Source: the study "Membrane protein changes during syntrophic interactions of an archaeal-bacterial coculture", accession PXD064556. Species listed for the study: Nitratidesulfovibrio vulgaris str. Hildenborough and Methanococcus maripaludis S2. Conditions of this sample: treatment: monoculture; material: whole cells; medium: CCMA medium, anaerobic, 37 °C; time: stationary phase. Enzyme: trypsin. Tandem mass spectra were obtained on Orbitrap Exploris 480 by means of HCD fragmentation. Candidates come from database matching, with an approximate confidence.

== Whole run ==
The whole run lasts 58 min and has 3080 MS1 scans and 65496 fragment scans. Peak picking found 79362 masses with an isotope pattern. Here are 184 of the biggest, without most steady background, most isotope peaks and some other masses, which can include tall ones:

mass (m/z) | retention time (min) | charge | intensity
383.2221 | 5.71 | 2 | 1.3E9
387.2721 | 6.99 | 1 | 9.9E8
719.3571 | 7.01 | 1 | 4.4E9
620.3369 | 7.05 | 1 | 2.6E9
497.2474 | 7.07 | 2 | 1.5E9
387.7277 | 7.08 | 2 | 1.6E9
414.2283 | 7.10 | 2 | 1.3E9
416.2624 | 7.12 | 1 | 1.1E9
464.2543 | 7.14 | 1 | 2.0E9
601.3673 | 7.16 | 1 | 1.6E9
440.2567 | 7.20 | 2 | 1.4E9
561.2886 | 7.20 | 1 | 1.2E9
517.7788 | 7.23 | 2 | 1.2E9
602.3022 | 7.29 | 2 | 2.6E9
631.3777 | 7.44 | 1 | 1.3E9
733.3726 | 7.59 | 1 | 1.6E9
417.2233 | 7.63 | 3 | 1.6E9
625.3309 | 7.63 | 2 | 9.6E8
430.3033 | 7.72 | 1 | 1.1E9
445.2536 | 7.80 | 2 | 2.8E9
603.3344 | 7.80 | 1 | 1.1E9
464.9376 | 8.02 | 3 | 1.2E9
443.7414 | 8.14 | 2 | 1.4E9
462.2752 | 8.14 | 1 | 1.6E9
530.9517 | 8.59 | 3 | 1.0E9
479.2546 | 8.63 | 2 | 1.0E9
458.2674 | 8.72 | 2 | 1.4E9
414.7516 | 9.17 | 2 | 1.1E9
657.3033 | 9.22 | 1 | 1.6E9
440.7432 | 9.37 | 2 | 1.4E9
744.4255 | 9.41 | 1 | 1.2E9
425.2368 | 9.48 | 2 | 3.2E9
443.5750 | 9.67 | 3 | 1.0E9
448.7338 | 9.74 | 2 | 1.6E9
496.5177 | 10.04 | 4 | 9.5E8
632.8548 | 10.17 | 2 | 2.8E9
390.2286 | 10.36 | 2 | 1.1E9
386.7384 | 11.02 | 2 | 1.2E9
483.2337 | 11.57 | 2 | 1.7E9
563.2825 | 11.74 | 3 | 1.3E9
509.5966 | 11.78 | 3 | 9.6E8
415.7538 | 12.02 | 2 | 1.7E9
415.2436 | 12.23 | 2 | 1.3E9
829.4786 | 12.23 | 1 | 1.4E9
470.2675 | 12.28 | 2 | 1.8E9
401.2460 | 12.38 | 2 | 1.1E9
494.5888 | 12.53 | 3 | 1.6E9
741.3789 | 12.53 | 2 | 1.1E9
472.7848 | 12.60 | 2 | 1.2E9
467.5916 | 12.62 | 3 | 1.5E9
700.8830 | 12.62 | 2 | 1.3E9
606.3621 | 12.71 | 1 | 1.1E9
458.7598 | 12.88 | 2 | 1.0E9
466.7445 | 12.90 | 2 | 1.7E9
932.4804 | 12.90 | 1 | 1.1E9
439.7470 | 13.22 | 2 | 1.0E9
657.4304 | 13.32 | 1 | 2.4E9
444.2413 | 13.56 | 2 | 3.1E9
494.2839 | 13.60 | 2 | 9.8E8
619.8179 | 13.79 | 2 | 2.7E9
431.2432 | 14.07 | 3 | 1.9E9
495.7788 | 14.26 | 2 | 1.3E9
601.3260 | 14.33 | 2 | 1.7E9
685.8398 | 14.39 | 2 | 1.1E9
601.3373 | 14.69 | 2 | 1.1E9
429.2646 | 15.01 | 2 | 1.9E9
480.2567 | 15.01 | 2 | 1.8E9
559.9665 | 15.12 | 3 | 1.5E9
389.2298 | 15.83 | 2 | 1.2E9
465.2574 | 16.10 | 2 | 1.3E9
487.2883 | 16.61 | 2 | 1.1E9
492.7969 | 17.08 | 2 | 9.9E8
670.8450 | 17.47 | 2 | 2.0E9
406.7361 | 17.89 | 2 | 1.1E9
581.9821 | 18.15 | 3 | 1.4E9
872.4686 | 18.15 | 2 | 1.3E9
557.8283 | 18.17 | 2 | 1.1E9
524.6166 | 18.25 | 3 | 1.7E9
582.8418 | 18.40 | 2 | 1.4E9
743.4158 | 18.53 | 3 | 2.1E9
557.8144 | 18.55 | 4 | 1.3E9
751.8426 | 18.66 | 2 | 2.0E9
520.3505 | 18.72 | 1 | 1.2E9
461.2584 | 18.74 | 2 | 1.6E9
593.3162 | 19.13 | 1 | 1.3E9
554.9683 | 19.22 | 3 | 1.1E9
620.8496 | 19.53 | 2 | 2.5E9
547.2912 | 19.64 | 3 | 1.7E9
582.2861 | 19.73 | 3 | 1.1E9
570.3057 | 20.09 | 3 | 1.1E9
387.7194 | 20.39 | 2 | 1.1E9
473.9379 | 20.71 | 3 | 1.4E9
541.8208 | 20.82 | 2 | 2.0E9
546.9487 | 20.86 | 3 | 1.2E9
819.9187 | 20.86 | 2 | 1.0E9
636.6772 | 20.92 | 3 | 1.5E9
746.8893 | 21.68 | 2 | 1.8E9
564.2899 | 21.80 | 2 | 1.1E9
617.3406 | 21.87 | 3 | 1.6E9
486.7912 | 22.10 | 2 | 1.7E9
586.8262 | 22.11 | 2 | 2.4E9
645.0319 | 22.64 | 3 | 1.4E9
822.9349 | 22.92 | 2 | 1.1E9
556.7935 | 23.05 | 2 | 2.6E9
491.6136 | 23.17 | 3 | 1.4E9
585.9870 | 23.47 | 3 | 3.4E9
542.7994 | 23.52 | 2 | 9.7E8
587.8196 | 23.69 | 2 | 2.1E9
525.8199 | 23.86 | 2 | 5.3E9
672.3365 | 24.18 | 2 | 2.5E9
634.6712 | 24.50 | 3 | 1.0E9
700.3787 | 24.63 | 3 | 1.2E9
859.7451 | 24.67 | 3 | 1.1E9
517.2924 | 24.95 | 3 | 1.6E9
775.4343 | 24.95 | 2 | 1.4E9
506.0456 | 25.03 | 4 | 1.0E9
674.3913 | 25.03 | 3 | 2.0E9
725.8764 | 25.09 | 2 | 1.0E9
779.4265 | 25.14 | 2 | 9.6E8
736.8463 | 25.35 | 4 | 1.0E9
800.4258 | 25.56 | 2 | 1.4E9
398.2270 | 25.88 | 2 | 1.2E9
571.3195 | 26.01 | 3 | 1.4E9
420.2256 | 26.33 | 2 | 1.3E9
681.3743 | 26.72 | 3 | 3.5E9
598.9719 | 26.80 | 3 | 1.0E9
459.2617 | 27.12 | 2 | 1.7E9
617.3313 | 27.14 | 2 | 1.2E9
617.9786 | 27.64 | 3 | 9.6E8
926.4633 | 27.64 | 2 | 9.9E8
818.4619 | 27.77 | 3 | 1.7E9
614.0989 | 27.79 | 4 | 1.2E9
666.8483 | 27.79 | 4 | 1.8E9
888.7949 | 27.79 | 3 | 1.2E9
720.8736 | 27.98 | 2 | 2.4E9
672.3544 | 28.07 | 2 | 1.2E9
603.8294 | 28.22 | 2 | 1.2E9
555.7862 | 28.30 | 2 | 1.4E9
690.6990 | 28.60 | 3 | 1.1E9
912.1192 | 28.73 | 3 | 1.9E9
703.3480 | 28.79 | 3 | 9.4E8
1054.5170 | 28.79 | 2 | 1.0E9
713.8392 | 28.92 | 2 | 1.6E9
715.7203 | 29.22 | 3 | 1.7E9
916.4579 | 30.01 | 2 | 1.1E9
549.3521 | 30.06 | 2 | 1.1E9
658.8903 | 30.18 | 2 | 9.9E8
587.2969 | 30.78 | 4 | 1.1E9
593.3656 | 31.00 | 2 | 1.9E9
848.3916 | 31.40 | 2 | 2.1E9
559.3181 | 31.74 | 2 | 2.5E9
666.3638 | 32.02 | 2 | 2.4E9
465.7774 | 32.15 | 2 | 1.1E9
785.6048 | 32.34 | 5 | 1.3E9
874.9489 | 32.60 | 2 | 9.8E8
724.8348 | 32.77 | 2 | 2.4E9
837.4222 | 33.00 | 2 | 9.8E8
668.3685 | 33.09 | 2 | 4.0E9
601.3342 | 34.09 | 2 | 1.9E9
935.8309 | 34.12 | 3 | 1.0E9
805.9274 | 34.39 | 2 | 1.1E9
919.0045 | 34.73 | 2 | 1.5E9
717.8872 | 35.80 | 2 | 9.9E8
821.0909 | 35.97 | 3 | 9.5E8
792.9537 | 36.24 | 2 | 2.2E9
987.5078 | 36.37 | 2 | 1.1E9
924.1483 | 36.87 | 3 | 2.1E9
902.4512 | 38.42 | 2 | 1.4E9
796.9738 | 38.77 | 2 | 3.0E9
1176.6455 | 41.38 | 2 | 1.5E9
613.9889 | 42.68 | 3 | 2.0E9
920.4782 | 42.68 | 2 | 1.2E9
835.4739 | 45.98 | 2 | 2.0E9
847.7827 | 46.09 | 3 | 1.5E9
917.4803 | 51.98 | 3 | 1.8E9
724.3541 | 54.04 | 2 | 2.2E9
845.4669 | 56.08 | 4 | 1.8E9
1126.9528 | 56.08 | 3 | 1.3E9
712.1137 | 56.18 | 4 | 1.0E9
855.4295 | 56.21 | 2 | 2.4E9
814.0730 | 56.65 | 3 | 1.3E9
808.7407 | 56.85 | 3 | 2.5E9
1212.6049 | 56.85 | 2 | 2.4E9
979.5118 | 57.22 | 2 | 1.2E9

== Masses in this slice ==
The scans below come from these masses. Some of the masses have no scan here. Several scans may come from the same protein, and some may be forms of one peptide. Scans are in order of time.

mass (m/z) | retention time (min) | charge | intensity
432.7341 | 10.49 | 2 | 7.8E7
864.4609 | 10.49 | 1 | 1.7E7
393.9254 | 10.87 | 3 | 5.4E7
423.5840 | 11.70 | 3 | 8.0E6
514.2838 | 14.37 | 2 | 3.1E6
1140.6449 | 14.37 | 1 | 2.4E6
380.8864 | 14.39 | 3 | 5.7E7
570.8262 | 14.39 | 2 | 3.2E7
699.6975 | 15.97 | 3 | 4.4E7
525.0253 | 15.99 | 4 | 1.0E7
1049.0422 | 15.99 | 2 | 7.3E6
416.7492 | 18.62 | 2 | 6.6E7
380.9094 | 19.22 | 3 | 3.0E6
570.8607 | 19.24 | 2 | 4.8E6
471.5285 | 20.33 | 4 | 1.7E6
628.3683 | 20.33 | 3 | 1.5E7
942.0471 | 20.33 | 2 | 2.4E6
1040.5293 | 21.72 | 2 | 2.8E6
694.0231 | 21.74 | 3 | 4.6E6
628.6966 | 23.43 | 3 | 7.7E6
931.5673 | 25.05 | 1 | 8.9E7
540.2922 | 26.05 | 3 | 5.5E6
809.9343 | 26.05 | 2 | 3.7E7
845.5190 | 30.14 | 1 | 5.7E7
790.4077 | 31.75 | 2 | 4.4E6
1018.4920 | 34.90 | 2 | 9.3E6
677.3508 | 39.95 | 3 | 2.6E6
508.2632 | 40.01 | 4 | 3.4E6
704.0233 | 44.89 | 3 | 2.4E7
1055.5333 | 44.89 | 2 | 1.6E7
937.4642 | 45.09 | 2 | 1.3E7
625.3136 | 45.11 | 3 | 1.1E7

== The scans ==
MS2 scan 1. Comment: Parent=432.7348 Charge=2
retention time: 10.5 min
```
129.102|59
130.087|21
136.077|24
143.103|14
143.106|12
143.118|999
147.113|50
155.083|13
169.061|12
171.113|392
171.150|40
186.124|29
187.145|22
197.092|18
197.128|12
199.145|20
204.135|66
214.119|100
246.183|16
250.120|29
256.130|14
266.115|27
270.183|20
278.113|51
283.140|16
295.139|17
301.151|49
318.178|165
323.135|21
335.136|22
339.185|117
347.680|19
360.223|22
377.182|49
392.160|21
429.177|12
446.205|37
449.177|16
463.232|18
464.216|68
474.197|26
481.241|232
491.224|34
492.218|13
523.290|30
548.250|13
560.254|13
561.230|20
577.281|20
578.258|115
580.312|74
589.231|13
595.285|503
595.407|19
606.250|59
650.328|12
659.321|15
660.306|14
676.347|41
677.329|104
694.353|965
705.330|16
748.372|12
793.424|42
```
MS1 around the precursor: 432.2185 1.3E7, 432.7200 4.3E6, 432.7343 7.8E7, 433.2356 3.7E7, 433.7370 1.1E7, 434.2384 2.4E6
Ion assignments: 147.113 is y1; 204.135 is y2; 318.178 is y3; 481.241 is y4; 595.285 is y5; 694.353 is y6; 347.680 is y6(2+); 793.424 is y7; 171.113 is b2; 270.183 is b3; 129.102 is y1-H2O; 130.087 is y1-NH3; 186.124 is y2-H2O; 301.151 is y3-NH3; 463.232 is y4-H2O; 464.216 is y4-NH3; 578.258 is y5-NH3; 677.329 is y6-NH3; 143.118 is a2; 171.150 is internal-VV-CO; 199.145 is internal-VV; 214.119 is internal-VN; 250.120 is internal-NY-CO; 278.113 is internal-NY; 335.136 is internal-YNG; 377.182 is internal-VNY; 392.160 is internal-NYN; 449.177 is internal-NYNG; 491.224 is internal-VNYN; 136.077 is Y immonium
Sequence: AVVNYNGK
Assignment confidence: firm
Source protein: Phosphoribosylformylglycinamidine synthase subunit PurL (purL, Q6M0T9)

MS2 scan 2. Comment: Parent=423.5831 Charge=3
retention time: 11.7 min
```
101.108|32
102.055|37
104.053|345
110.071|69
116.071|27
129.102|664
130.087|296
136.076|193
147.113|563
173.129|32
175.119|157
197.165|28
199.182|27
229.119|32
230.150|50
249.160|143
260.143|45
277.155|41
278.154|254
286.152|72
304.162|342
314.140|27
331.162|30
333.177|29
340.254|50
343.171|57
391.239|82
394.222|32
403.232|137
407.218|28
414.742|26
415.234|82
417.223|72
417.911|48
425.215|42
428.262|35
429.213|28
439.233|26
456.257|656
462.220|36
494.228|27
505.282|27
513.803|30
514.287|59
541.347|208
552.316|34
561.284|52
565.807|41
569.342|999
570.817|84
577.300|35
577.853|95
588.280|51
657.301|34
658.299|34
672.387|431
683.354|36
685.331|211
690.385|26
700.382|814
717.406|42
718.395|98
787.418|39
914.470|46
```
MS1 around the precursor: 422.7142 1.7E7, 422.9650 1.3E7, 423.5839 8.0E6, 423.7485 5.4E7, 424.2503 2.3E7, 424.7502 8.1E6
Ion assignments: 175.119 is y1; 425.215 is y3; 588.280 is y4; 685.331 is y5; 343.171 is y5(2+); 407.218 is y6(2+); 914.470 is y7; 514.287 is y8(2+); 570.817 is y9(2+); 505.282 is y8-H2O(2+); 101.108 is a1; 417.911 is parent-NH3(3+); 136.076 is Y immonium
Sequence: KLITKPYSYR
Assignment confidence: good
Source protein: Phosphoribosylformylglycinamidine synthase subunit PurL (purL, Q6M0T9)

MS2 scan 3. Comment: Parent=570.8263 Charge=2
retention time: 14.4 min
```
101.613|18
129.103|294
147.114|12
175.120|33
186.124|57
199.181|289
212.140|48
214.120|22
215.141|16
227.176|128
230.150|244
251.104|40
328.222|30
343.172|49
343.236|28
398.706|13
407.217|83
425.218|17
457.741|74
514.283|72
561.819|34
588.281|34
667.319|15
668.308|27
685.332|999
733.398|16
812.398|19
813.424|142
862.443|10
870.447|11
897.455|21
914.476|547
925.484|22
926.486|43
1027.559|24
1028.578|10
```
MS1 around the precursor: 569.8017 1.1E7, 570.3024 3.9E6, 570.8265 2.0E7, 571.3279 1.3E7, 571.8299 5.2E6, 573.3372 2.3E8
Compared with scan 2, this peptide measures about 128.09 Da lighter. The peaks in common include that scan's y1, y3, y4, y5, y5(2+), y6(2+), y7 and y8(2+).
Ion assignments: 175.120 is y1; 425.218 is y3; 588.281 is y4; 685.332 is y5; 343.172 is y5(2+); 813.424 is y6; 407.217 is y6(2+); 914.476 is y7; 457.741 is y7(2+); 1027.559 is y8; 514.283 is y8(2+); 227.176 is b2; 328.222 is b3; 667.319 is y5-H2O; 668.308 is y5-NH3; 398.706 is y6-NH3(2+); 897.455 is y7-NH3; 199.181 is a2; 561.819 is parent-H2O(2+); 212.140 is internal-TK-H2O; 215.141 is internal-IT; 230.150 is internal-TK; 251.104 is internal-YS; 343.236 is internal-ITK
Sequence: LITKPYSYR
Assignment confidence: firm
Source protein: Phosphoribosylformylglycinamidine synthase subunit PurL (purL, Q6M0T9)

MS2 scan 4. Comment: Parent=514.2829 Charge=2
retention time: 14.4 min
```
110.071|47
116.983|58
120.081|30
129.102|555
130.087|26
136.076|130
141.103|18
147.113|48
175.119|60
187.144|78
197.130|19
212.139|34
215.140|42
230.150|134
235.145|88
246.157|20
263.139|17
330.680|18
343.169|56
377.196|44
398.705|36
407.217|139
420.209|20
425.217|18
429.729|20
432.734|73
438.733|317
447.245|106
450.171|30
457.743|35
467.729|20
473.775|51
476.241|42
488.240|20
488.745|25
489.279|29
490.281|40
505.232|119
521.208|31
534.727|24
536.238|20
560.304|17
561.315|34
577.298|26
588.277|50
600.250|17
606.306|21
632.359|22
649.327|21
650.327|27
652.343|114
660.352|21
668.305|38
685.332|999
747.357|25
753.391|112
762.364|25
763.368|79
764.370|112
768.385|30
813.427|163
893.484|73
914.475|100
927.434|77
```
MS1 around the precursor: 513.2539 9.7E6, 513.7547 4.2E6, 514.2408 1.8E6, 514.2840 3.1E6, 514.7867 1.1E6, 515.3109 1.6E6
Relative to scan 3, the neutral mass is about 113.09 Da lighter. The two peak together, so the shorter may have broken off the longer in the ion source. Recurring here: that scan's y3, y4, y5, y5(2+), y6, y6(2+), y7 and y7(2+). Moved by the same mass: that scan's b3 to 215.140 (b2 here).
Ion assignments: 175.119 is y1; 425.217 is y3; 588.277 is y4; 685.332 is y5; 343.169 is y5(2+); 813.427 is y6; 407.217 is y6(2+); 914.475 is y7; 457.743 is y7(2+); 215.140 is b2; 668.305 is y5-NH3; 398.705 is y6-NH3(2+); 197.130 is b2-H2O; 187.144 is a2; 136.076 is Y immonium
Sequence: ITKPYSYR
Assignment confidence: firm
Source protein: Phosphoribosylformylglycinamidine synthase subunit PurL (purL, Q6M0T9)

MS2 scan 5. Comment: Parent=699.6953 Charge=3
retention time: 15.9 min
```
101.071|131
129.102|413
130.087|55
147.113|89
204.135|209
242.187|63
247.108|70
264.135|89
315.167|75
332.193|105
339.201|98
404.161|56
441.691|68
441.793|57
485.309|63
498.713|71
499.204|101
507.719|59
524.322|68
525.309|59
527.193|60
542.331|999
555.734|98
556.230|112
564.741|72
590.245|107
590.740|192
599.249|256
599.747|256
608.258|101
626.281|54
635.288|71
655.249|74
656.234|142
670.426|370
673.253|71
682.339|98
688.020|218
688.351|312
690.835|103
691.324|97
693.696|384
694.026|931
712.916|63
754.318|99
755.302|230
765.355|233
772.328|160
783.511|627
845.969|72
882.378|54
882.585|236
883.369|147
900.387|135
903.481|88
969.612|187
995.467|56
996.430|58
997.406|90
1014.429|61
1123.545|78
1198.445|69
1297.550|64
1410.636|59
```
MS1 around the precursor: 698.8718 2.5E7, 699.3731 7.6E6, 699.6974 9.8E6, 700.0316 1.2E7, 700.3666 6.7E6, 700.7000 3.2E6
Ion assignments: 147.113 is y1; 204.135 is y2; 332.193 is y3; 542.331 is y5; 670.426 is y6; 783.511 is y7; 882.585 is y8; 441.793 is y8(2+); 969.612 is y9; 485.309 is y9(2+); 712.916 is y13(2+); 845.969 is y15(2+); 903.481 is y16(2+); 673.253 is b5; 772.328 is b6; 900.387 is b7; 1014.429 is b8; 507.719 is b8(2+); 564.741 is b9(2+); 608.258 is b10(2+); 129.102 is y1-H2O; 130.087 is y1-NH3; 315.167 is y3-NH3; 525.309 is y5-NH3; 527.193 is b4-NH3; 655.249 is b5-H2O; 656.234 is b5-NH3; 754.318 is b6-H2O; 755.302 is b6-NH3; 882.378 is b7-H2O; 441.691 is b7-H2O(2+); 997.406 is b8-NH3; 498.713 is b8-H2O(2+); 499.204 is b8-NH3(2+); 555.734 is b9-H2O(2+); 556.230 is b9-NH3(2+); 599.249 is b10-H2O(2+); 599.747 is b10-NH3(2+); 1297.550 is b11-NH3; 1410.636 is b12-NH3; 101.071 is a1; 264.135 is a2; 693.696 is parent-H2O(3+); 694.026 is parent-NH3(3+); 242.187 is internal-IK; 339.201 is internal-PLQ
Sequence: QYDHEVQNNSVIKPLQGK
Assignment confidence: firm
Source protein: Phosphoribosylformylglycinamidine synthase subunit PurL (purL, Q6M0T9)

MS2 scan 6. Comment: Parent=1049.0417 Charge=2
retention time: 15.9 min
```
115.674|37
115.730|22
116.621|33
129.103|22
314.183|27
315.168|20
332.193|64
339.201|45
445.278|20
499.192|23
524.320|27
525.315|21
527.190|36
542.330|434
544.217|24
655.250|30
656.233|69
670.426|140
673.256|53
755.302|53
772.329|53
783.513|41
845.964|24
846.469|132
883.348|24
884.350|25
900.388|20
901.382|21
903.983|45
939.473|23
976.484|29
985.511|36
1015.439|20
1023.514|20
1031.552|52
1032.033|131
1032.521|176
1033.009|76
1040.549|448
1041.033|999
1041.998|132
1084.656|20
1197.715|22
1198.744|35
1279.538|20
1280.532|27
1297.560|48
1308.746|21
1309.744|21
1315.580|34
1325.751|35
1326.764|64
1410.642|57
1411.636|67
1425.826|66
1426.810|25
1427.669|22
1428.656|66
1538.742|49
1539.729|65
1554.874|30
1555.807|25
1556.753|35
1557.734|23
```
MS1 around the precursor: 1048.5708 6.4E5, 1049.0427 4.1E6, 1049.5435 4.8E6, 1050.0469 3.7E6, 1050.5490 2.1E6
Same neutral mass as scan 5, at another charge and at about the same time. The peaks in common include that scan's b5, b6, b7, y3, y5, y6, y7 and y15(2+).
Ion assignments: 332.193 is y3; 445.278 is y4; 542.330 is y5; 670.426 is y6; 783.513 is y7; 1325.751 is y12; 845.964 is y15(2+); 544.217 is b4; 673.256 is b5; 772.329 is b6; 900.388 is b7; 1427.669 is b12; 129.103 is y1-H2O; 314.183 is y3-H2O; 315.168 is y3-NH3; 527.190 is b4-NH3; 655.250 is b5-H2O; 656.233 is b5-NH3; 755.302 is b6-NH3; 1297.560 is b11-NH3; 1410.642 is b12-NH3; 1538.742 is b13-NH3; 339.201 is internal-PLQ; 1411.636 is b12-NH3 13C
Sequence: QYDHEVQNNSVIKPLQGK
Assignment confidence: firm
Source protein: Phosphoribosylformylglycinamidine synthase subunit PurL (purL, Q6M0T9)

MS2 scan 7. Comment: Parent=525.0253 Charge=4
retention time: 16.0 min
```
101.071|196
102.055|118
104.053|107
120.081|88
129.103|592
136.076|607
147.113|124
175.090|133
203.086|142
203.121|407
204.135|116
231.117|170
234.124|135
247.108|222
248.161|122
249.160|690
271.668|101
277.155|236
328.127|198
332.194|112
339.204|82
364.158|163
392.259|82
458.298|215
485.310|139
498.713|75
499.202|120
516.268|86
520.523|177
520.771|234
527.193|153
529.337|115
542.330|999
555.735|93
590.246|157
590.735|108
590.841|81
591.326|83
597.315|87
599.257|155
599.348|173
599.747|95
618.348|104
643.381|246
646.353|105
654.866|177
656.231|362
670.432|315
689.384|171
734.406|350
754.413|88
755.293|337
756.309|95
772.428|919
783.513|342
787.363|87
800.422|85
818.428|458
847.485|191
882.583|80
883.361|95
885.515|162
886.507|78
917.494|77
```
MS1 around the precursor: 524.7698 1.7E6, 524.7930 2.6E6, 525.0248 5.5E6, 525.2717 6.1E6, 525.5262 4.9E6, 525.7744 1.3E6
The same neutral mass as scan 6, at another charge and at about the same time. Recurring here: scan 6's y3, y5, y6 and y7.
Ion assignments: 147.113 is y1; 204.135 is y2; 332.194 is y3; 542.330 is y5; 271.668 is y5(2+); 670.432 is y6; 783.513 is y7; 392.259 is y7(2+); 882.583 is y8; 485.310 is y9(2+); 599.348 is y11(2+); 129.103 is y1-H2O; 590.841 is y11-NH3(2+); 654.866 is y12-NH3(2+); 527.193 is b4-NH3; 656.231 is b5-NH3; 328.127 is b5-H2O(2+); 755.293 is b6-NH3; 883.361 is b7-NH3; 498.713 is b8-H2O(2+); 499.202 is b8-NH3(2+); 555.735 is b9-H2O(2+); 599.257 is b10-H2O(2+); 599.747 is b10-NH3(2+); 101.071 is a1; 520.523 is parent-H2O(4+); 520.771 is parent-NH3(4+); 339.204 is internal-PLQ; 102.055 is E immonium; 136.076 is Y immonium
Sequence: QYDHEVQNNSVIKPLQGK
Assignment confidence: firm
Source protein: Phosphoribosylformylglycinamidine synthase subunit PurL (purL, Q6M0T9)
Probable co-eluting peptide: MVEAGALETK (2+, m/z 524.77): 231.117 is b2; 248.161 is y2; 618.348 is y6; 689.384 is y7; 818.428 is y8; 917.494 is y9

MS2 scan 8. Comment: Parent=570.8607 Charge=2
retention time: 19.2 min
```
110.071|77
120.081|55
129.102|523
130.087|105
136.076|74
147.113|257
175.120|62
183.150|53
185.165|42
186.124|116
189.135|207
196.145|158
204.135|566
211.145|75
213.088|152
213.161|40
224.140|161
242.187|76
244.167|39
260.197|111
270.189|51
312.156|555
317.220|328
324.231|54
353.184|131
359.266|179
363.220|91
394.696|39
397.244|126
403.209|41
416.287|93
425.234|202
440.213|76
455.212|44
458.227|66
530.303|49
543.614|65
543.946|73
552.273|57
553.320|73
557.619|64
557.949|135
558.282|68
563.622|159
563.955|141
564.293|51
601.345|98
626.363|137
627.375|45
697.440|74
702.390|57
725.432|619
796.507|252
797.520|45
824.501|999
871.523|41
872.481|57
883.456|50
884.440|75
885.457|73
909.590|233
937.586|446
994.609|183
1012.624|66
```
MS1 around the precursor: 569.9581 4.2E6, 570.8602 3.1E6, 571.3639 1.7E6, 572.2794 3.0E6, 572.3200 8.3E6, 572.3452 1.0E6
Ion assignments: 147.113 is y1; 204.135 is y2; 317.220 is y3; 416.287 is y4; 871.523 is y9; 626.363 is b6; 725.432 is b7; 363.220 is b7(2+); 824.501 is b8; 937.586 is b9; 994.609 is b10; 129.102 is y1-H2O; 130.087 is y1-NH3; 186.124 is y2-H2O; 697.440 is a7; 796.507 is a8; 909.590 is a9; 185.165 is internal-VI-CO; 213.161 is internal-VI
Sequence: IRGVEAVVIGK
Assignment confidence: firm
Source protein: Phosphoribosylformylglycinamidine synthase subunit PurL (purL, Q6M0T9)

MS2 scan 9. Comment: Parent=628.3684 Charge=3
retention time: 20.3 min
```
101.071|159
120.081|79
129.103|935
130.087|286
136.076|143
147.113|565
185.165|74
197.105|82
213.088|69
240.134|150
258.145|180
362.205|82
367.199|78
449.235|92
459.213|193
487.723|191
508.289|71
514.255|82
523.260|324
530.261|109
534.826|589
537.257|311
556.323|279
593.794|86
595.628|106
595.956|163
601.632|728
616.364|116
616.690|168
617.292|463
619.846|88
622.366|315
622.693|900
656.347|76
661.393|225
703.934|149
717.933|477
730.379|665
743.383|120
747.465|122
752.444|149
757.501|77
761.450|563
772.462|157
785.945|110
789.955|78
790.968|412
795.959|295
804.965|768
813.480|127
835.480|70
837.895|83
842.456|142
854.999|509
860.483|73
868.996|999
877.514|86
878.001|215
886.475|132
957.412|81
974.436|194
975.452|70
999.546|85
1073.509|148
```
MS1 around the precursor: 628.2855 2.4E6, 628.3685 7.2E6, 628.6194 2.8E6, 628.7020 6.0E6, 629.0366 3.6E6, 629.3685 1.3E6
Ion assignments: 147.113 is y1; 362.205 is y3; 449.235 is y4; 772.462 is y7; 785.945 is y15(2+); 835.480 is y16(2+); 656.347 is b7; 743.383 is b8; 842.456 is b9; 556.323 is b11(2+); 661.393 is b13(2+); 717.933 is b14(2+); 761.450 is b15(2+); 804.965 is b16(2+); 868.996 is b17(2+); 129.103 is y1-H2O; 130.087 is y1-NH3; 258.145 is y2-NH3; 197.105 is b2-NH3; 752.444 is b15-H2O(2+); 795.959 is b16-H2O(2+); 860.483 is b17-NH3(2+); 622.366 is parent-H2O(3+); 622.693 is parent-NH3(3+); 101.071 is Q immonium
Sequence: GRVNGTASVIRPLLSSQK
Assignment confidence: firm
Source protein: Phosphoribosylformylglycinamidine synthase subunit PurL (purL, Q6M0T9)

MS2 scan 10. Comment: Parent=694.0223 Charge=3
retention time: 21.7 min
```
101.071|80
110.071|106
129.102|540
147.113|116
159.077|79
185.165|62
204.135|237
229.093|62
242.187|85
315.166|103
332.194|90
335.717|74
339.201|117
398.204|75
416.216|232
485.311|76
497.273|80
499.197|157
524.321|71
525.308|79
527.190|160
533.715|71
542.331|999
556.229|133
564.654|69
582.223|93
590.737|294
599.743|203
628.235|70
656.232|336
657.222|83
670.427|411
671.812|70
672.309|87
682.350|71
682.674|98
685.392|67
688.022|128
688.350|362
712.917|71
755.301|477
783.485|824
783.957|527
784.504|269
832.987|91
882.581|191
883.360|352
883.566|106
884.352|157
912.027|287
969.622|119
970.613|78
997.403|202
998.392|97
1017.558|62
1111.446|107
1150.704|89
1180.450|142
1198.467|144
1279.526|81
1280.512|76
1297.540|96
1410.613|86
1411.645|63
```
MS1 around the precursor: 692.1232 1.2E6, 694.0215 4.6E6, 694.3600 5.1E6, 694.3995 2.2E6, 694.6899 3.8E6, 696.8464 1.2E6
Against scan 5, the neutral mass is about 17.02 Da lighter. Recurring here: that scan's y1, y2, y3, y5, y6, y8, y9(2+) and y13(2+). Shifted by that mass, divided by the ion's charge: that scan's b5 to 656.232, b6 to 755.301, b7 to 883.360, b8 to 997.403, b9(2+) to 556.229.
Ion assignments: 147.113 is y1; 204.135 is y2; 332.194 is y3; 542.331 is y5; 670.427 is y6; 335.717 is y6(2+); 882.581 is y8; 485.311 is y9(2+); 712.917 is y13(2+); 527.190 is b4; 656.232 is b5; 755.301 is b6; 883.360 is b7; 997.403 is b8; 1111.446 is b9; 556.229 is b9(2+); 599.743 is b10(2+); 1297.540 is b11; 129.102 is y1-H2O; 315.166 is y3-NH3; 525.308 is y5-NH3; 590.737 is b10-H2O(2+); 1279.526 is b11-H2O; 1280.512 is b11-NH3; 499.197 is a4; 628.235 is a5; 688.022 is parent-H2O(3+); 688.350 is parent-NH3(3+); 229.093 is internal-NN; 242.187 is internal-IK; 339.201 is internal-PLQ; 101.071 is Q immonium; 110.071 is H immonium
Sequence: (pyro)-QYDHEVQNNSVIKPLQGK
Assignment confidence: firm
Source protein: Phosphoribosylformylglycinamidine synthase subunit PurL (purL, Q6M0T9)

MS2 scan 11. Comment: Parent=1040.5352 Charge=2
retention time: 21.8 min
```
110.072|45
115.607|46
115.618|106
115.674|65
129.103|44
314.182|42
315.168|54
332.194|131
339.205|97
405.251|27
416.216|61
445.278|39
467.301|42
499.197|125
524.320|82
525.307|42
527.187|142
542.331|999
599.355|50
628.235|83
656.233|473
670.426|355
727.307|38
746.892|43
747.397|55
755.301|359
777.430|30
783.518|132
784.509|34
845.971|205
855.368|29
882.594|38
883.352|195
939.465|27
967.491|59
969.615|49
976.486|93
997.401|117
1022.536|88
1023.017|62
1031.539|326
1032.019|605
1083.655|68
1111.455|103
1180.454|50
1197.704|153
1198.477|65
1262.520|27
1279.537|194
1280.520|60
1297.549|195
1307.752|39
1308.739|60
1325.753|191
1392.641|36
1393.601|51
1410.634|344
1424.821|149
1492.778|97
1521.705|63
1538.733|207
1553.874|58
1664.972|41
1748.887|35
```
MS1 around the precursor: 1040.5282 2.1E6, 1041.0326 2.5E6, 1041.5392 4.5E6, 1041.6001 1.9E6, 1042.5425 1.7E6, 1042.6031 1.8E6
Same neutral mass as scan 10, in a different charge state and at about the same time. Recurring here: that scan's b7, b8, b9, b11, y3, y5, y6 and y8.
Ion assignments: 332.194 is y3; 445.278 is y4; 542.331 is y5; 670.426 is y6; 783.518 is y7; 882.594 is y8; 969.615 is y9; 1083.655 is y10; 1197.704 is y11; 599.355 is y11(2+); 1325.753 is y12; 1424.821 is y13; 1553.874 is y14; 777.430 is y14(2+); 845.971 is y15(2+); 527.187 is b4; 656.233 is b5; 755.301 is b6; 883.352 is b7; 997.401 is b8; 1111.455 is b9; 1198.477 is b10; 1297.549 is b11; 1410.634 is b12; 1538.733 is b13; 1748.887 is b15; 967.491 is b17(2+); 129.103 is y1-H2O; 314.182 is y3-H2O; 315.168 is y3-NH3; 525.307 is y5-NH3; 1307.752 is y12-H2O; 1308.739 is y12-NH3; 976.486 is y17-NH3(2+); 1180.454 is b10-H2O; 1279.537 is b11-H2O; 1280.520 is b11-NH3; 1392.641 is b12-H2O; 1393.601 is b12-NH3; 1521.705 is b13-NH3; 499.197 is a4; 628.235 is a5; 727.307 is a6; 855.368 is a7; 1031.539 is parent-H2O(2+); 1032.019 is parent-NH3(2+); 339.205 is internal-PLQ; 467.301 is internal-KPLQ; 110.072 is H immonium
Sequence: (pyro)-QYDHEVQNNSVIKPLQGK
Assignment confidence: firm
Source protein: Phosphoribosylformylglycinamidine synthase subunit PurL (purL, Q6M0T9)

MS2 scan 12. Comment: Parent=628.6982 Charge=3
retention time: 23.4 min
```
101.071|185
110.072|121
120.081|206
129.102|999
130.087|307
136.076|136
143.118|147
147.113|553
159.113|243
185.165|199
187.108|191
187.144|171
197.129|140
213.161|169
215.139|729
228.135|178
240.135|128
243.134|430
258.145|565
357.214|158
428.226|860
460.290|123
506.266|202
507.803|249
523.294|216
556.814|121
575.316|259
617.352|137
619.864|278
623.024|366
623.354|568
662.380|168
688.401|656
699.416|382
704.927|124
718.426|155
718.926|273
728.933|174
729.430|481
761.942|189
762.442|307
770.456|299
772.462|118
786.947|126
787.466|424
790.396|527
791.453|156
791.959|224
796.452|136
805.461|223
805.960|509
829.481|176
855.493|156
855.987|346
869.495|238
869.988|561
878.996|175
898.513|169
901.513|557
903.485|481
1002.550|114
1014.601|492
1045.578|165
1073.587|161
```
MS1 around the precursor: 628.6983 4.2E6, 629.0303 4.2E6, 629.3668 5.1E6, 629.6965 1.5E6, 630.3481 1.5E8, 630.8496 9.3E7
Against scan 9, the neutral mass is about 0.99 Da heavier. The peaks in common include that scan's y1 and y7. Moved by the same mass, divided by the ion's charge: that scan's b11(2+) to 556.814, b14(2+) to 718.426, b15(2+) to 761.942, b16(2+) to 805.461, b17(2+) to 869.495.
Ion assignments: 147.113 is y1; 772.462 is y7; 728.933 is y14(2+); 428.226 is b4; 556.814 is b11(2+); 718.426 is b14(2+); 761.942 is b15(2+); 805.461 is b16(2+); 869.495 is b17(2+); 129.102 is y1-H2O; 130.087 is y1-NH3; 258.145 is y2-NH3; 796.452 is b16-H2O(2+); 623.024 is parent-NH3(3+); 101.071 is Q immonium; 623.354 is parent-NH3(3+) 13C; 762.442 is b15(2+) 13C
Sequence: GRVN(deam)GTASVIRPLLSSQK
Assignment confidence: fair
Source protein: Phosphoribosylformylglycinamidine synthase subunit PurL (purL, Q6M0T9), if the peptide is right

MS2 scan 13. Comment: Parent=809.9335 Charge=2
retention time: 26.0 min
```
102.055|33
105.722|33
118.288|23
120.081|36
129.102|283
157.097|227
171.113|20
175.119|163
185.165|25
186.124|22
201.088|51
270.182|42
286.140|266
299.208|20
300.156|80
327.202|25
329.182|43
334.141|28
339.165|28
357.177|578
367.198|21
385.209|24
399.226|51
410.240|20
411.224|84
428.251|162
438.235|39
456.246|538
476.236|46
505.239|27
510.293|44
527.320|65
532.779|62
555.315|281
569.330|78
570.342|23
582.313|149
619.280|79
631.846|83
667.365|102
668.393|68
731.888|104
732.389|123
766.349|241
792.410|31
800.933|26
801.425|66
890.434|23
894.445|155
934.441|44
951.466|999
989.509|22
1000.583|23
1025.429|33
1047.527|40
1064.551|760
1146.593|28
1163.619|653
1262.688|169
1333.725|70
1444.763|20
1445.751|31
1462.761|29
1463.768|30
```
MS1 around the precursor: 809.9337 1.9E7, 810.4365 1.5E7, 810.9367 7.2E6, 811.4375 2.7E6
Ion assignments: 175.119 is y1; 505.239 is y4; 619.280 is y5; 766.349 is y6; 894.445 is y7; 951.466 is y8; 476.236 is y8(2+); 1064.551 is y9; 532.779 is y9(2+); 1163.619 is y10; 582.313 is y10(2+); 1262.688 is y11; 631.846 is y11(2+); 1333.725 is y12; 667.365 is y12(2+); 1462.761 is y13; 731.888 is y13(2+); 157.097 is b2; 286.140 is b3; 357.177 is b4; 456.246 is b5; 555.315 is b6; 668.393 is b7; 1000.583 is b10; 934.441 is y8-NH3; 1047.527 is y9-NH3; 1146.593 is y10-NH3; 1445.751 is y13-NH3; 339.165 is b4-H2O; 438.235 is b5-H2O; 129.102 is a2; 329.182 is a4; 428.251 is a5; 527.320 is a6; 800.933 is parent-H2O(2+); 801.425 is parent-NH3(2+); 171.113 is internal-AV; 186.124 is internal-GK; 201.088 is internal-EA; 270.182 is internal-AVV; 299.208 is internal-IGK; 300.156 is internal-VEA; 399.226 is internal-VEAV; 102.055 is E immonium; 120.081 is F immonium; 732.389 is y13(2+) 13C; 1463.768 is y13 13C
Sequence: GVEAVVIGKFNNTDR
Assignment confidence: firm
Source protein: Phosphoribosylformylglycinamidine synthase subunit PurL (purL, Q6M0T9)

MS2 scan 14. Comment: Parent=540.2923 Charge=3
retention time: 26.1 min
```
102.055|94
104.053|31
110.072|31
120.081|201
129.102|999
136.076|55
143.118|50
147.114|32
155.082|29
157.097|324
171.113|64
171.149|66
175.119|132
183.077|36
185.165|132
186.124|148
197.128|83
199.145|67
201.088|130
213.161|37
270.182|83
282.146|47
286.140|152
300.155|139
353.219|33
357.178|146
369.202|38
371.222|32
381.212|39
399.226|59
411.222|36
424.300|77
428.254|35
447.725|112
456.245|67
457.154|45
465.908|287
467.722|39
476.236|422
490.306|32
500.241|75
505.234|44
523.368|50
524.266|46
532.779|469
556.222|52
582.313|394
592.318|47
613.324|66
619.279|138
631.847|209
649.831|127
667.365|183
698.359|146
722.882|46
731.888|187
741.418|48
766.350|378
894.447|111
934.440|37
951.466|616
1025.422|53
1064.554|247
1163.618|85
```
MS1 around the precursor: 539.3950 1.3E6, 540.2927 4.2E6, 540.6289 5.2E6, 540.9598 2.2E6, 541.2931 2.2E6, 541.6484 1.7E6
Same neutral mass as scan 13, at another charge and at about the same time. The peaks in common include scan 13's y8(2+), y9, y9(2+), y10, y10(2+), y11(2+), y12(2+) and y13(2+).
Ion assignments: 175.119 is y1; 505.234 is y4; 619.279 is y5; 766.350 is y6; 894.447 is y7; 447.725 is y7(2+); 951.466 is y8; 476.236 is y8(2+); 1064.554 is y9; 532.779 is y9(2+); 1163.618 is y10; 582.313 is y10(2+); 631.847 is y11(2+); 667.365 is y12(2+); 731.888 is y13(2+); 157.097 is b2; 286.140 is b3; 357.178 is b4; 456.245 is b5; 722.882 is b14(2+); 934.440 is y8-NH3; 467.722 is y8-NH3(2+); 524.266 is y9-NH3(2+); 129.102 is a2; 428.254 is a5; 143.118 is internal-AV-CO; 171.113 is internal-AV; 171.149 is internal-VV-CO; 183.077 is internal-EA-H2O; 185.165 is internal-VI-CO; 186.124 is internal-GK; 199.145 is internal-VV; 201.088 is internal-EA; 213.161 is internal-VI; 270.182 is internal-AVV; 282.146 is internal-VEA-H2O; 300.155 is internal-VEA; 399.226 is internal-VEAV; 102.055 is E immonium; 120.081 is F immonium
Sequence: GVEAVVIGKFNNTDR
Assignment confidence: firm
Source protein: Phosphoribosylformylglycinamidine synthase subunit PurL (purL, Q6M0T9)

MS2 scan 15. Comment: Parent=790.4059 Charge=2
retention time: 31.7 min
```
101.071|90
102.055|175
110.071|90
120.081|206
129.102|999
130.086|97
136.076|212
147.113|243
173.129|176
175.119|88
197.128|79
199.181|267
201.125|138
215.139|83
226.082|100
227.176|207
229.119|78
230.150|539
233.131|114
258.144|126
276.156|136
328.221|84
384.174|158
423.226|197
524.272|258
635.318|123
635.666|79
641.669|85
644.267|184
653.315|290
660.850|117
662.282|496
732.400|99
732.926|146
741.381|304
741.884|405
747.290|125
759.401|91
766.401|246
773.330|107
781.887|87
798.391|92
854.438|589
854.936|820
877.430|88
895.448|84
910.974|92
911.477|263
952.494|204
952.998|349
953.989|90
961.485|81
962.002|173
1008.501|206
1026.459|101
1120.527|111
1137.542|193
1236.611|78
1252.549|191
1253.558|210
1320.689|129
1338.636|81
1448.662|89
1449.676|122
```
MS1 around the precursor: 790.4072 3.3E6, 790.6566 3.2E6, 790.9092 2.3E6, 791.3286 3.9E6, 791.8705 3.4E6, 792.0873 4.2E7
Ion assignments: 147.113 is y1; 276.156 is y2; 423.226 is y3; 524.272 is y4; 653.315 is y5; 766.401 is y6; 1008.501 is y8; 1137.542 is y9; 1236.611 is y10; 129.102 is y1-H2O; 130.086 is y1-NH3; 258.144 is y2-H2O; 877.430 is y7-NH3; 1120.527 is y9-NH3; 102.055 is a1; 215.139 is a2; 781.887 is parent-NH3(2+); 101.071 is Q immonium; 120.081 is F immonium
Sequence: EITVENQLETFEK
Assignment confidence: good
Source protein: Phosphoribosylformylglycinamidine synthase subunit PurL (purL, Q6M0T9)

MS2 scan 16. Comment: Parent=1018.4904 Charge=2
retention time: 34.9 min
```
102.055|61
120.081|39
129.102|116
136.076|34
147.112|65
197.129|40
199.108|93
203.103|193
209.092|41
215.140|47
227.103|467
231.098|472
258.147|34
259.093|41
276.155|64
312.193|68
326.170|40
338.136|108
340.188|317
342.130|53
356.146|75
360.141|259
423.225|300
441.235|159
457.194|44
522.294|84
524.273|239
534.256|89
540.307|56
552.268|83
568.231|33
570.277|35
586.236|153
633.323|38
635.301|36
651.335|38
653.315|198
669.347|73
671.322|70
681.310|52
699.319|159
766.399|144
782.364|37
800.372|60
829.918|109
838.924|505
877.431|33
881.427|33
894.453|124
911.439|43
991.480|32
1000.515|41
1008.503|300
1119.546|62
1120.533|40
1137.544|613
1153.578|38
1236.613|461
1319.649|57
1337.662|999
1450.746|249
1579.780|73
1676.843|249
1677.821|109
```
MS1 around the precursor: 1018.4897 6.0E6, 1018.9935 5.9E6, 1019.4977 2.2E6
Relative to scan 15, the neutral mass is about 456.17 Da heavier. Recurring here: that scan's y2, y3, y4, y5, y6, y8, y9 and y10.
Ion assignments: 147.112 is y1; 276.155 is y2; 423.225 is y3; 524.273 is y4; 653.315 is y5; 766.399 is y6; 894.453 is y7; 1008.503 is y8; 1137.544 is y9; 1236.613 is y10; 1337.662 is y11; 1450.746 is y12; 1579.780 is y13; 1676.843 is y14; 838.924 is y14(2+); 231.098 is b2; 360.141 is b3; 457.194 is b4; 586.236 is b5; 699.319 is b6; 800.372 is b7; 129.102 is y1-H2O; 258.147 is y2-H2O; 635.301 is y5-H2O; 877.431 is y7-NH3; 991.480 is y8-NH3; 1319.649 is y11-H2O; 829.918 is y14-H2O(2+); 342.130 is b3-H2O; 568.231 is b5-H2O; 681.310 is b6-H2O; 782.364 is b7-H2O; 881.427 is b8-H2O; 203.103 is a2; 671.322 is a6; 197.129 is internal-IT-H2O; 199.108 is internal-EP-CO; 209.092 is internal-EP-H2O; 215.140 is internal-IT; 227.103 is internal-EP; 259.093 is internal-EE; 338.136 is internal-EEP-H2O; 340.188 is internal-PEI; 356.146 is internal-EEP; 441.235 is internal-PEIT; 540.307 is internal-PEITV; 669.347 is internal-PEITVE; 102.055 is E immonium; 120.081 is F immonium
Sequence: TEEPEITVENQLETFEK
Assignment confidence: firm
Source protein: Phosphoribosylformylglycinamidine synthase subunit PurL (purL, Q6M0T9)

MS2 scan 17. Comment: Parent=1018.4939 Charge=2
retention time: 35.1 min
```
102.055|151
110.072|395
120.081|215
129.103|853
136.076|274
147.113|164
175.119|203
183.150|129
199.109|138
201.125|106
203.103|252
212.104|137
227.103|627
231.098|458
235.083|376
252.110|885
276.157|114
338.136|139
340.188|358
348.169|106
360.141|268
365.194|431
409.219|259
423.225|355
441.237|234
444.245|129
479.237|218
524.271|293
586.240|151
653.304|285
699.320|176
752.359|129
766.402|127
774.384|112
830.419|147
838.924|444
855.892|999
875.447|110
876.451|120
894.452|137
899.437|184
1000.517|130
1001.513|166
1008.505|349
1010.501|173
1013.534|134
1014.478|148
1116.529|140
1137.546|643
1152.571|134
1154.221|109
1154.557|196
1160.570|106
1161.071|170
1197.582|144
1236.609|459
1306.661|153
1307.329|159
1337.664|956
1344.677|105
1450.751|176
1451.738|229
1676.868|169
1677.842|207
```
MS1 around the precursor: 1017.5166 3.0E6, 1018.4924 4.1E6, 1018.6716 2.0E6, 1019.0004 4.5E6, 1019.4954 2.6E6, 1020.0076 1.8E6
The same precursor as scan 16 and at about the same time. Recurring here: that scan's y6, y7, y8, y9, y10, y11, y12 and y14(2+).
Ion assignments: 147.113 is y1; 276.157 is y2; 423.225 is y3; 524.271 is y4; 766.402 is y6; 894.452 is y7; 1008.505 is y8; 1137.546 is y9; 1236.609 is y10; 1337.664 is y11; 1450.751 is y12; 838.924 is y14(2+); 231.098 is b2; 360.141 is b3; 586.240 is b5; 699.320 is b6; 899.437 is b8; 129.103 is y1-H2O; 876.451 is y7-H2O; 830.419 is y14-NH3(2+); 203.103 is a2; 340.188 is internal-PEI; 441.237 is internal-PEIT; 102.055 is E immonium; 120.081 is F immonium
Sequence: TEEPEITVENQLETFEK
Assignment confidence: firm
Source protein: Phosphoribosylformylglycinamidine synthase subunit PurL (purL, Q6M0T9)

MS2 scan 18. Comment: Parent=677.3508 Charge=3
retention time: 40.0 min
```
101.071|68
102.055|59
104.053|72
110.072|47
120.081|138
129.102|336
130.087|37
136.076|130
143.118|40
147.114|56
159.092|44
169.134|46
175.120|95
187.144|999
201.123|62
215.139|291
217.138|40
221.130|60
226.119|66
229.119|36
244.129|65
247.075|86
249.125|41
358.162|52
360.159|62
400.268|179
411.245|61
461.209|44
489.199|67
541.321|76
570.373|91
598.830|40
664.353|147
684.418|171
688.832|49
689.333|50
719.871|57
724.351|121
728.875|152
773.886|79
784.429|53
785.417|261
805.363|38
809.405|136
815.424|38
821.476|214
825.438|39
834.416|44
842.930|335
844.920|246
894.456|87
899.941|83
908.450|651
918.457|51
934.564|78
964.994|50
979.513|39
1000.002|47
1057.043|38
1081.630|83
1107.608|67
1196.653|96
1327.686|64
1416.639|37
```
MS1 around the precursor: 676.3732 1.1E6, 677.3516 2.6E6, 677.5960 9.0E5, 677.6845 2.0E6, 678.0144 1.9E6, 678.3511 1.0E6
Ion assignments: 175.120 is y1; 400.268 is y3; 570.373 is y5; 684.418 is y6; 821.476 is y7; 411.245 is y7(2+); 934.564 is y8; 1081.630 is y9; 541.321 is y9(2+); 1196.653 is y10; 598.830 is y10(2+); 664.353 is y11(2+); 728.875 is y12(2+); 785.417 is y13(2+); 842.930 is y14(2+); 908.450 is y15(2+); 964.994 is y16(2+); 215.139 is b2; 461.209 is b4; 719.871 is y12-H2O(2+); 834.416 is y14-NH3(2+); 899.941 is y15-NH3(2+); 187.144 is a2; 201.123 is internal-DL-CO; 229.119 is internal-DL; 247.075 is internal-MD; 358.162 is internal-DLE; 360.159 is internal-IMD; 489.199 is internal-MDLE; 102.055 is E immonium; 104.053 is M immonium; 110.072 is H immonium; 120.081 is F immonium
Sequence: TIMDLEMDFLHNGLPKR
Assignment confidence: firm
Source protein: Phosphoribosylformylglycinamidine synthase subunit PurL (purL, Q6M0T9)

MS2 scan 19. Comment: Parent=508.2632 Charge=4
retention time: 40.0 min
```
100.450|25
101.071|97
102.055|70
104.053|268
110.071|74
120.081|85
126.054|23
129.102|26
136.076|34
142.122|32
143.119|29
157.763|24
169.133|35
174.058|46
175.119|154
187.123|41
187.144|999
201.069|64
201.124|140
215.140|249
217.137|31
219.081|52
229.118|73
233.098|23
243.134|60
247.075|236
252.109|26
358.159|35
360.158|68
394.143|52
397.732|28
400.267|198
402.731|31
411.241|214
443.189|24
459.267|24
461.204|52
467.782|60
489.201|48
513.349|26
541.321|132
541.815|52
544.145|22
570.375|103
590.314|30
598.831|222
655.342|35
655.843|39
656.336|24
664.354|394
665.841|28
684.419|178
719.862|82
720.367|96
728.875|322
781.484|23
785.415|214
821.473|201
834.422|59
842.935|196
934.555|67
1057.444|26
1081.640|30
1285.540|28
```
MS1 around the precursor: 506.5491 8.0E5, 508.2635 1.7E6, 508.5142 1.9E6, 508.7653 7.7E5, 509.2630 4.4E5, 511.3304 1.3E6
Same neutral mass as scan 18, in a different charge state and at about the same time. Shared peaks include scan 18's y8, y9, y9(2+), y10(2+), y11(2+), y12(2+), y13(2+) and y14(2+).
Ion assignments: 175.119 is y1; 400.267 is y3; 513.349 is y4; 570.375 is y5; 684.419 is y6; 821.473 is y7; 411.241 is y7(2+); 934.555 is y8; 467.782 is y8(2+); 1081.640 is y9; 541.321 is y9(2+); 598.831 is y10(2+); 664.354 is y11(2+); 728.875 is y12(2+); 785.415 is y13(2+); 842.935 is y14(2+); 215.140 is b2; 461.204 is b4; 402.731 is y7-NH3(2+); 459.267 is y8-NH3(2+); 590.314 is y10-NH3(2+); 655.342 is y11-H2O(2+); 655.843 is y11-NH3(2+); 719.862 is y12-H2O(2+); 720.367 is y12-NH3(2+); 834.422 is y14-NH3(2+); 443.189 is b4-H2O; 187.144 is a2; 201.124 is internal-DL-CO; 219.081 is internal-MD-CO; 229.118 is internal-DL; 243.134 is internal-LE; 247.075 is internal-MD; 252.109 is internal-HN; 358.159 is internal-DLE; 360.158 is internal-IMD; 394.143 is internal-MDF; 489.201 is internal-MDLE; 102.055 is E immonium; 104.053 is M immonium; 110.071 is H immonium; 120.081 is F immonium
Sequence: TIMDLEMDFLHNGLPKR
Assignment confidence: firm
Source protein: Phosphoribosylformylglycinamidine synthase subunit PurL (purL, Q6M0T9)

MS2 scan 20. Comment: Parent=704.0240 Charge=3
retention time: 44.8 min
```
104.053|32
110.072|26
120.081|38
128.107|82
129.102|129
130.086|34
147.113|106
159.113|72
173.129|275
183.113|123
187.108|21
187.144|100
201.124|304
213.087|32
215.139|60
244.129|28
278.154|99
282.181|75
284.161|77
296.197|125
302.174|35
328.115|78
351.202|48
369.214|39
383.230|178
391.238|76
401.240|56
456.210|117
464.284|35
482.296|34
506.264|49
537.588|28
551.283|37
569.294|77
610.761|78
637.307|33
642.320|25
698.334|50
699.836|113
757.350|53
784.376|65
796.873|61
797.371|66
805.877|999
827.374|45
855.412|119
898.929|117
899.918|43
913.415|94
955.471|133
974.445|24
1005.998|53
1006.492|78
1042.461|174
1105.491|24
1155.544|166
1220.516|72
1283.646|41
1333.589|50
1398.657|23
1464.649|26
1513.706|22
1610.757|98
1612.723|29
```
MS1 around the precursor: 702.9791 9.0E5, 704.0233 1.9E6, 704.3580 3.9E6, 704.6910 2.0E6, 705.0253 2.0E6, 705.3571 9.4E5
Ion assignments: 147.113 is y1; 278.154 is y2; 391.238 is y3; 506.264 is y4; 637.307 is y5; 784.376 is y6; 913.415 is y7; 1042.461 is y8; 1155.544 is y9; 1283.646 is y10; 642.320 is y10(2+); 1398.657 is y11; 699.836 is y11(2+); 1513.706 is y12; 757.350 is y12(2+); 1610.757 is y13; 805.877 is y13(2+); 855.412 is y14(2+); 898.929 is y15(2+); 955.471 is y16(2+); 1005.998 is y17(2+); 201.124 is b2; 401.240 is b4; 129.102 is y1-H2O; 130.086 is y1-NH3; 796.873 is y13-H2O(2+); 797.371 is y13-NH3(2+); 183.113 is b2-H2O; 296.197 is b3-H2O; 383.230 is b4-H2O; 482.296 is b5-H2O; 173.129 is a2; 159.113 is internal-SV-CO; 187.108 is internal-SV; 187.144 is internal-TL-CO; 213.087 is internal-PD; 215.139 is internal-TL; 244.129 is internal-DK; 284.161 is internal-SVP; 302.174 is internal-TLS; 328.115 is internal-PDD; 456.210 is internal-PDDK; 569.294 is internal-PDDKL; 698.334 is internal-PDDKLE; 104.053 is M immonium; 120.081 is F immonium; 1006.492 is y17(2+) 13C
Sequence: VTLSVPDDKLEEFMDLMK
Assignment confidence: firm
Source protein: Phosphoribosylformylglycinamidine synthase subunit PurL (purL, Q6M0T9)

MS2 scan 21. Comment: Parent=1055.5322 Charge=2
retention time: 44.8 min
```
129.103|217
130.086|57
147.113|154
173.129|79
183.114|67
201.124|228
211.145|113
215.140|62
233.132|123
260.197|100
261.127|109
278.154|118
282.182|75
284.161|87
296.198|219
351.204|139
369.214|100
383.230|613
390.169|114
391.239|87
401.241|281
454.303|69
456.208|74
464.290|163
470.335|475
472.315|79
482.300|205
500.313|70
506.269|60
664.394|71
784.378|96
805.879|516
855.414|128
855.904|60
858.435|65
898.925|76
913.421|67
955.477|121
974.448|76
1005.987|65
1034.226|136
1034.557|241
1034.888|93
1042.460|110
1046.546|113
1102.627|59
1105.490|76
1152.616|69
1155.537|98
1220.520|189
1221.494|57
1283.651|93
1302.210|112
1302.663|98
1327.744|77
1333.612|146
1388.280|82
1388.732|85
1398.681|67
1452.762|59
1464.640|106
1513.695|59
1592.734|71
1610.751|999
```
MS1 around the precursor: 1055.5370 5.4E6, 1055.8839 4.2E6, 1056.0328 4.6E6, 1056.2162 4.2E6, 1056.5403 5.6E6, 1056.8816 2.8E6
The same neutral mass as scan 20, in a different charge state and at about the same time. The peaks in common include that scan's y11, y12, y13, y13(2+), y14(2+), y15(2+), y16(2+) and y17(2+).
Ion assignments: 147.113 is y1; 278.154 is y2; 391.239 is y3; 506.269 is y4; 784.378 is y6; 913.421 is y7; 1042.460 is y8; 1155.537 is y9; 1283.651 is y10; 1398.681 is y11; 1513.695 is y12; 1610.751 is y13; 805.879 is y13(2+); 855.414 is y14(2+); 898.925 is y15(2+); 955.477 is y16(2+); 1005.987 is y17(2+); 201.124 is b2; 401.241 is b4; 500.313 is b5; 129.103 is y1-H2O; 130.086 is y1-NH3; 261.127 is y2-NH3; 1592.734 is y13-H2O; 183.114 is b2-H2O; 296.198 is b3-H2O; 383.230 is b4-H2O; 482.300 is b5-H2O; 173.129 is a2; 472.315 is a5; 215.140 is internal-TL; 284.161 is internal-SVP; 456.208 is internal-PDDK
Sequence: VTLSVPDDKLEEFMDLMK
Assignment confidence: firm
Source protein: Phosphoribosylformylglycinamidine synthase subunit PurL (purL, Q6M0T9)

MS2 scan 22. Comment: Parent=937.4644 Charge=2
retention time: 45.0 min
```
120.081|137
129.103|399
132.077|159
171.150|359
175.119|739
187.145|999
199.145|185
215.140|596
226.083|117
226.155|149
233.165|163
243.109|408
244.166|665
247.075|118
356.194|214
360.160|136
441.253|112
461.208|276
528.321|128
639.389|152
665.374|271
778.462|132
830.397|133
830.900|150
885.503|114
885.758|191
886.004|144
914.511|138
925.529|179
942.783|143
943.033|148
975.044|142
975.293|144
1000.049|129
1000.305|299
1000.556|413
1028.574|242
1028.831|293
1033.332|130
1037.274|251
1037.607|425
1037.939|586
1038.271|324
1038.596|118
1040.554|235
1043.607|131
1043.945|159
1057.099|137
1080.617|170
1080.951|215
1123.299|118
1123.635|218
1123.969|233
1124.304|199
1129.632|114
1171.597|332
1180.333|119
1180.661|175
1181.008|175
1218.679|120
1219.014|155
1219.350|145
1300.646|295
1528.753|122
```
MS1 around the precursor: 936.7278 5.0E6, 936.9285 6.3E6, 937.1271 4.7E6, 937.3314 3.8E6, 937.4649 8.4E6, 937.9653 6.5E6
Against scan 19, this peptide measures about 156.11 Da lighter. Recurring here: scan 19's b2 and b4. Shifted by that mass: scan 19's y6 to 528.321 (y5 here), y7 to 665.374 (y6 here), y8 to 778.462 (y7 here), y9 to 925.529 (y8 here).
Ion assignments: 244.166 is y2; 528.321 is y5; 665.374 is y6; 778.462 is y7; 925.529 is y8; 1040.554 is y9; 1171.597 is y10; 1300.646 is y11; 1528.753 is y13; 830.397 is y14(2+); 215.140 is b2; 461.208 is b4; 129.103 is y1-H2O; 226.155 is y2-H2O; 187.145 is a2; 360.160 is internal-IMD; 120.081 is F immonium; 830.900 is y14(2+) 13C
Sequence: TIMDLEMDFLHNGLPK
Assignment confidence: firm
Source protein: Phosphoribosylformylglycinamidine synthase subunit PurL (purL, Q6M0T9)

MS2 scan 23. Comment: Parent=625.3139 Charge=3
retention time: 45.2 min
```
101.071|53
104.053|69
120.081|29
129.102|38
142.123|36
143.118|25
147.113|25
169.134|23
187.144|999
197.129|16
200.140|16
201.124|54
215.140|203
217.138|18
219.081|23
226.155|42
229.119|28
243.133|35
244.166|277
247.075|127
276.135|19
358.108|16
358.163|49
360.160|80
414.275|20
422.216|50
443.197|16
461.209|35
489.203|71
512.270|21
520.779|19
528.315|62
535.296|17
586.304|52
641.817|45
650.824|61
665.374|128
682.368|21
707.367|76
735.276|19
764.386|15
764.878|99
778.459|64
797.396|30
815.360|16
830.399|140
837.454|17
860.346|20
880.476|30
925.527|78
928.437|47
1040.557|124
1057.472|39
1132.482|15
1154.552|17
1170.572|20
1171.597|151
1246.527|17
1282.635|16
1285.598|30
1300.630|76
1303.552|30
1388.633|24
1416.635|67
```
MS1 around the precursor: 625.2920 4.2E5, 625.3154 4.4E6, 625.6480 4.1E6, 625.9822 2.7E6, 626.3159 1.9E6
Same neutral mass as scan 22, in a different charge state and at about the same time. Recurring here: scan 22's y5, y6, y7, y8, y9, y10, y11 and y14(2+).
Ion assignments: 147.113 is y1; 244.166 is y2; 414.275 is y4; 528.315 is y5; 665.374 is y6; 778.459 is y7; 925.527 is y8; 1040.557 is y9; 520.779 is y9(2+); 1171.597 is y10; 586.304 is y10(2+); 1300.630 is y11; 650.824 is y11(2+); 707.367 is y12(2+); 764.878 is y13(2+); 830.399 is y14(2+); 215.140 is b2; 461.209 is b4; 129.102 is y1-H2O; 226.155 is y2-H2O; 512.270 is y9-NH3(2+); 1282.635 is y11-H2O; 641.817 is y11-H2O(2+); 197.129 is b2-H2O; 443.197 is b4-H2O; 187.144 is a2; 201.124 is internal-DL-CO; 219.081 is internal-MD-CO; 229.119 is internal-DL; 243.133 is internal-LE; 247.075 is internal-MD; 358.163 is internal-DLE; 360.160 is internal-IMD; 422.216 is internal-LHNG; 489.203 is internal-MDLE; 104.053 is M immonium; 120.081 is F immonium
Sequence: TIMDLEMDFLHNGLPK
Assignment confidence: firm
Source protein: Phosphoribosylformylglycinamidine synthase subunit PurL (purL, Q6M0T9)

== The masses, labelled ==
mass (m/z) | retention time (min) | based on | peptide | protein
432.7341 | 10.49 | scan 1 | AVVNYNGK | purL
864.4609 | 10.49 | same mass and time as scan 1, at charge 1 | AVVNYNGK | purL
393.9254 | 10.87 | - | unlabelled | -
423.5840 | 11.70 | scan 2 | KLITKPYSYR | purL
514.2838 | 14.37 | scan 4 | ITKPYSYR | purL
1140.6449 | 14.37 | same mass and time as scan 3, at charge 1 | LITKPYSYR | purL
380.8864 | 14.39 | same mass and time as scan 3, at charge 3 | LITKPYSYR | purL
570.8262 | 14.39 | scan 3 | LITKPYSYR | purL
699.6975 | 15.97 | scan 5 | QYDHEVQNNSVIKPLQGK | purL
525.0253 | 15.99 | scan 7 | QYDHEVQNNSVIKPLQGK | purL
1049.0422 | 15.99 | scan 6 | QYDHEVQNNSVIKPLQGK | purL
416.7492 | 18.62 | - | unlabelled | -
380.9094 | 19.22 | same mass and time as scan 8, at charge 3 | IRGVEAVVIGK | purL
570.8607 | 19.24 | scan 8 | IRGVEAVVIGK | purL
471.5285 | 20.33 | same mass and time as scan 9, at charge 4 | GRVNGTASVIRPLLSSQK | purL
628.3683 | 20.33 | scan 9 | GRVNGTASVIRPLLSSQK | purL
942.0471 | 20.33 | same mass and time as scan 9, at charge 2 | GRVNGTASVIRPLLSSQK | purL
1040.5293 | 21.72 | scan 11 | (pyro)-QYDHEVQNNSVIKPLQGK | purL
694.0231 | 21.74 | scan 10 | (pyro)-QYDHEVQNNSVIKPLQGK | purL
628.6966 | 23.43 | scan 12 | GRVN(deam)GTASVIRPLLSSQK (uncertain) | purL, if the peptide is right
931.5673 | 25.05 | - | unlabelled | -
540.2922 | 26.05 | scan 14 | GVEAVVIGKFNNTDR | purL
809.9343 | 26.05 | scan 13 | GVEAVVIGKFNNTDR | purL
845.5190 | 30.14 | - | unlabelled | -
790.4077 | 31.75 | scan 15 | EITVENQLETFEK | purL
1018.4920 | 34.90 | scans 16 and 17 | TEEPEITVENQLETFEK | purL
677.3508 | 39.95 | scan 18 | TIMDLEMDFLHNGLPKR | purL
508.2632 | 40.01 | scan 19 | TIMDLEMDFLHNGLPKR | purL
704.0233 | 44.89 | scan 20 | VTLSVPDDKLEEFMDLMK | purL
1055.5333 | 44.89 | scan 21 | VTLSVPDDKLEEFMDLMK | purL
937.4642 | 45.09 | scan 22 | TIMDLEMDFLHNGLPK | purL
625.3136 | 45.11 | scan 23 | TIMDLEMDFLHNGLPK | purL

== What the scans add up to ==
- Scans 1, 2, 3, 4, 5, 6, 7, 8, 9, 10, 11, 13, 14, 15, 16, 17, 18, 19, 20, 21, 22 and 23: 13 peptides of Phosphoribosylformylglycinamidine synthase subunit PurL (purL, Q6M0T9). These scans cover residues 555-641 and 657-692 of its 989 residues. Scan 12 may belong here too.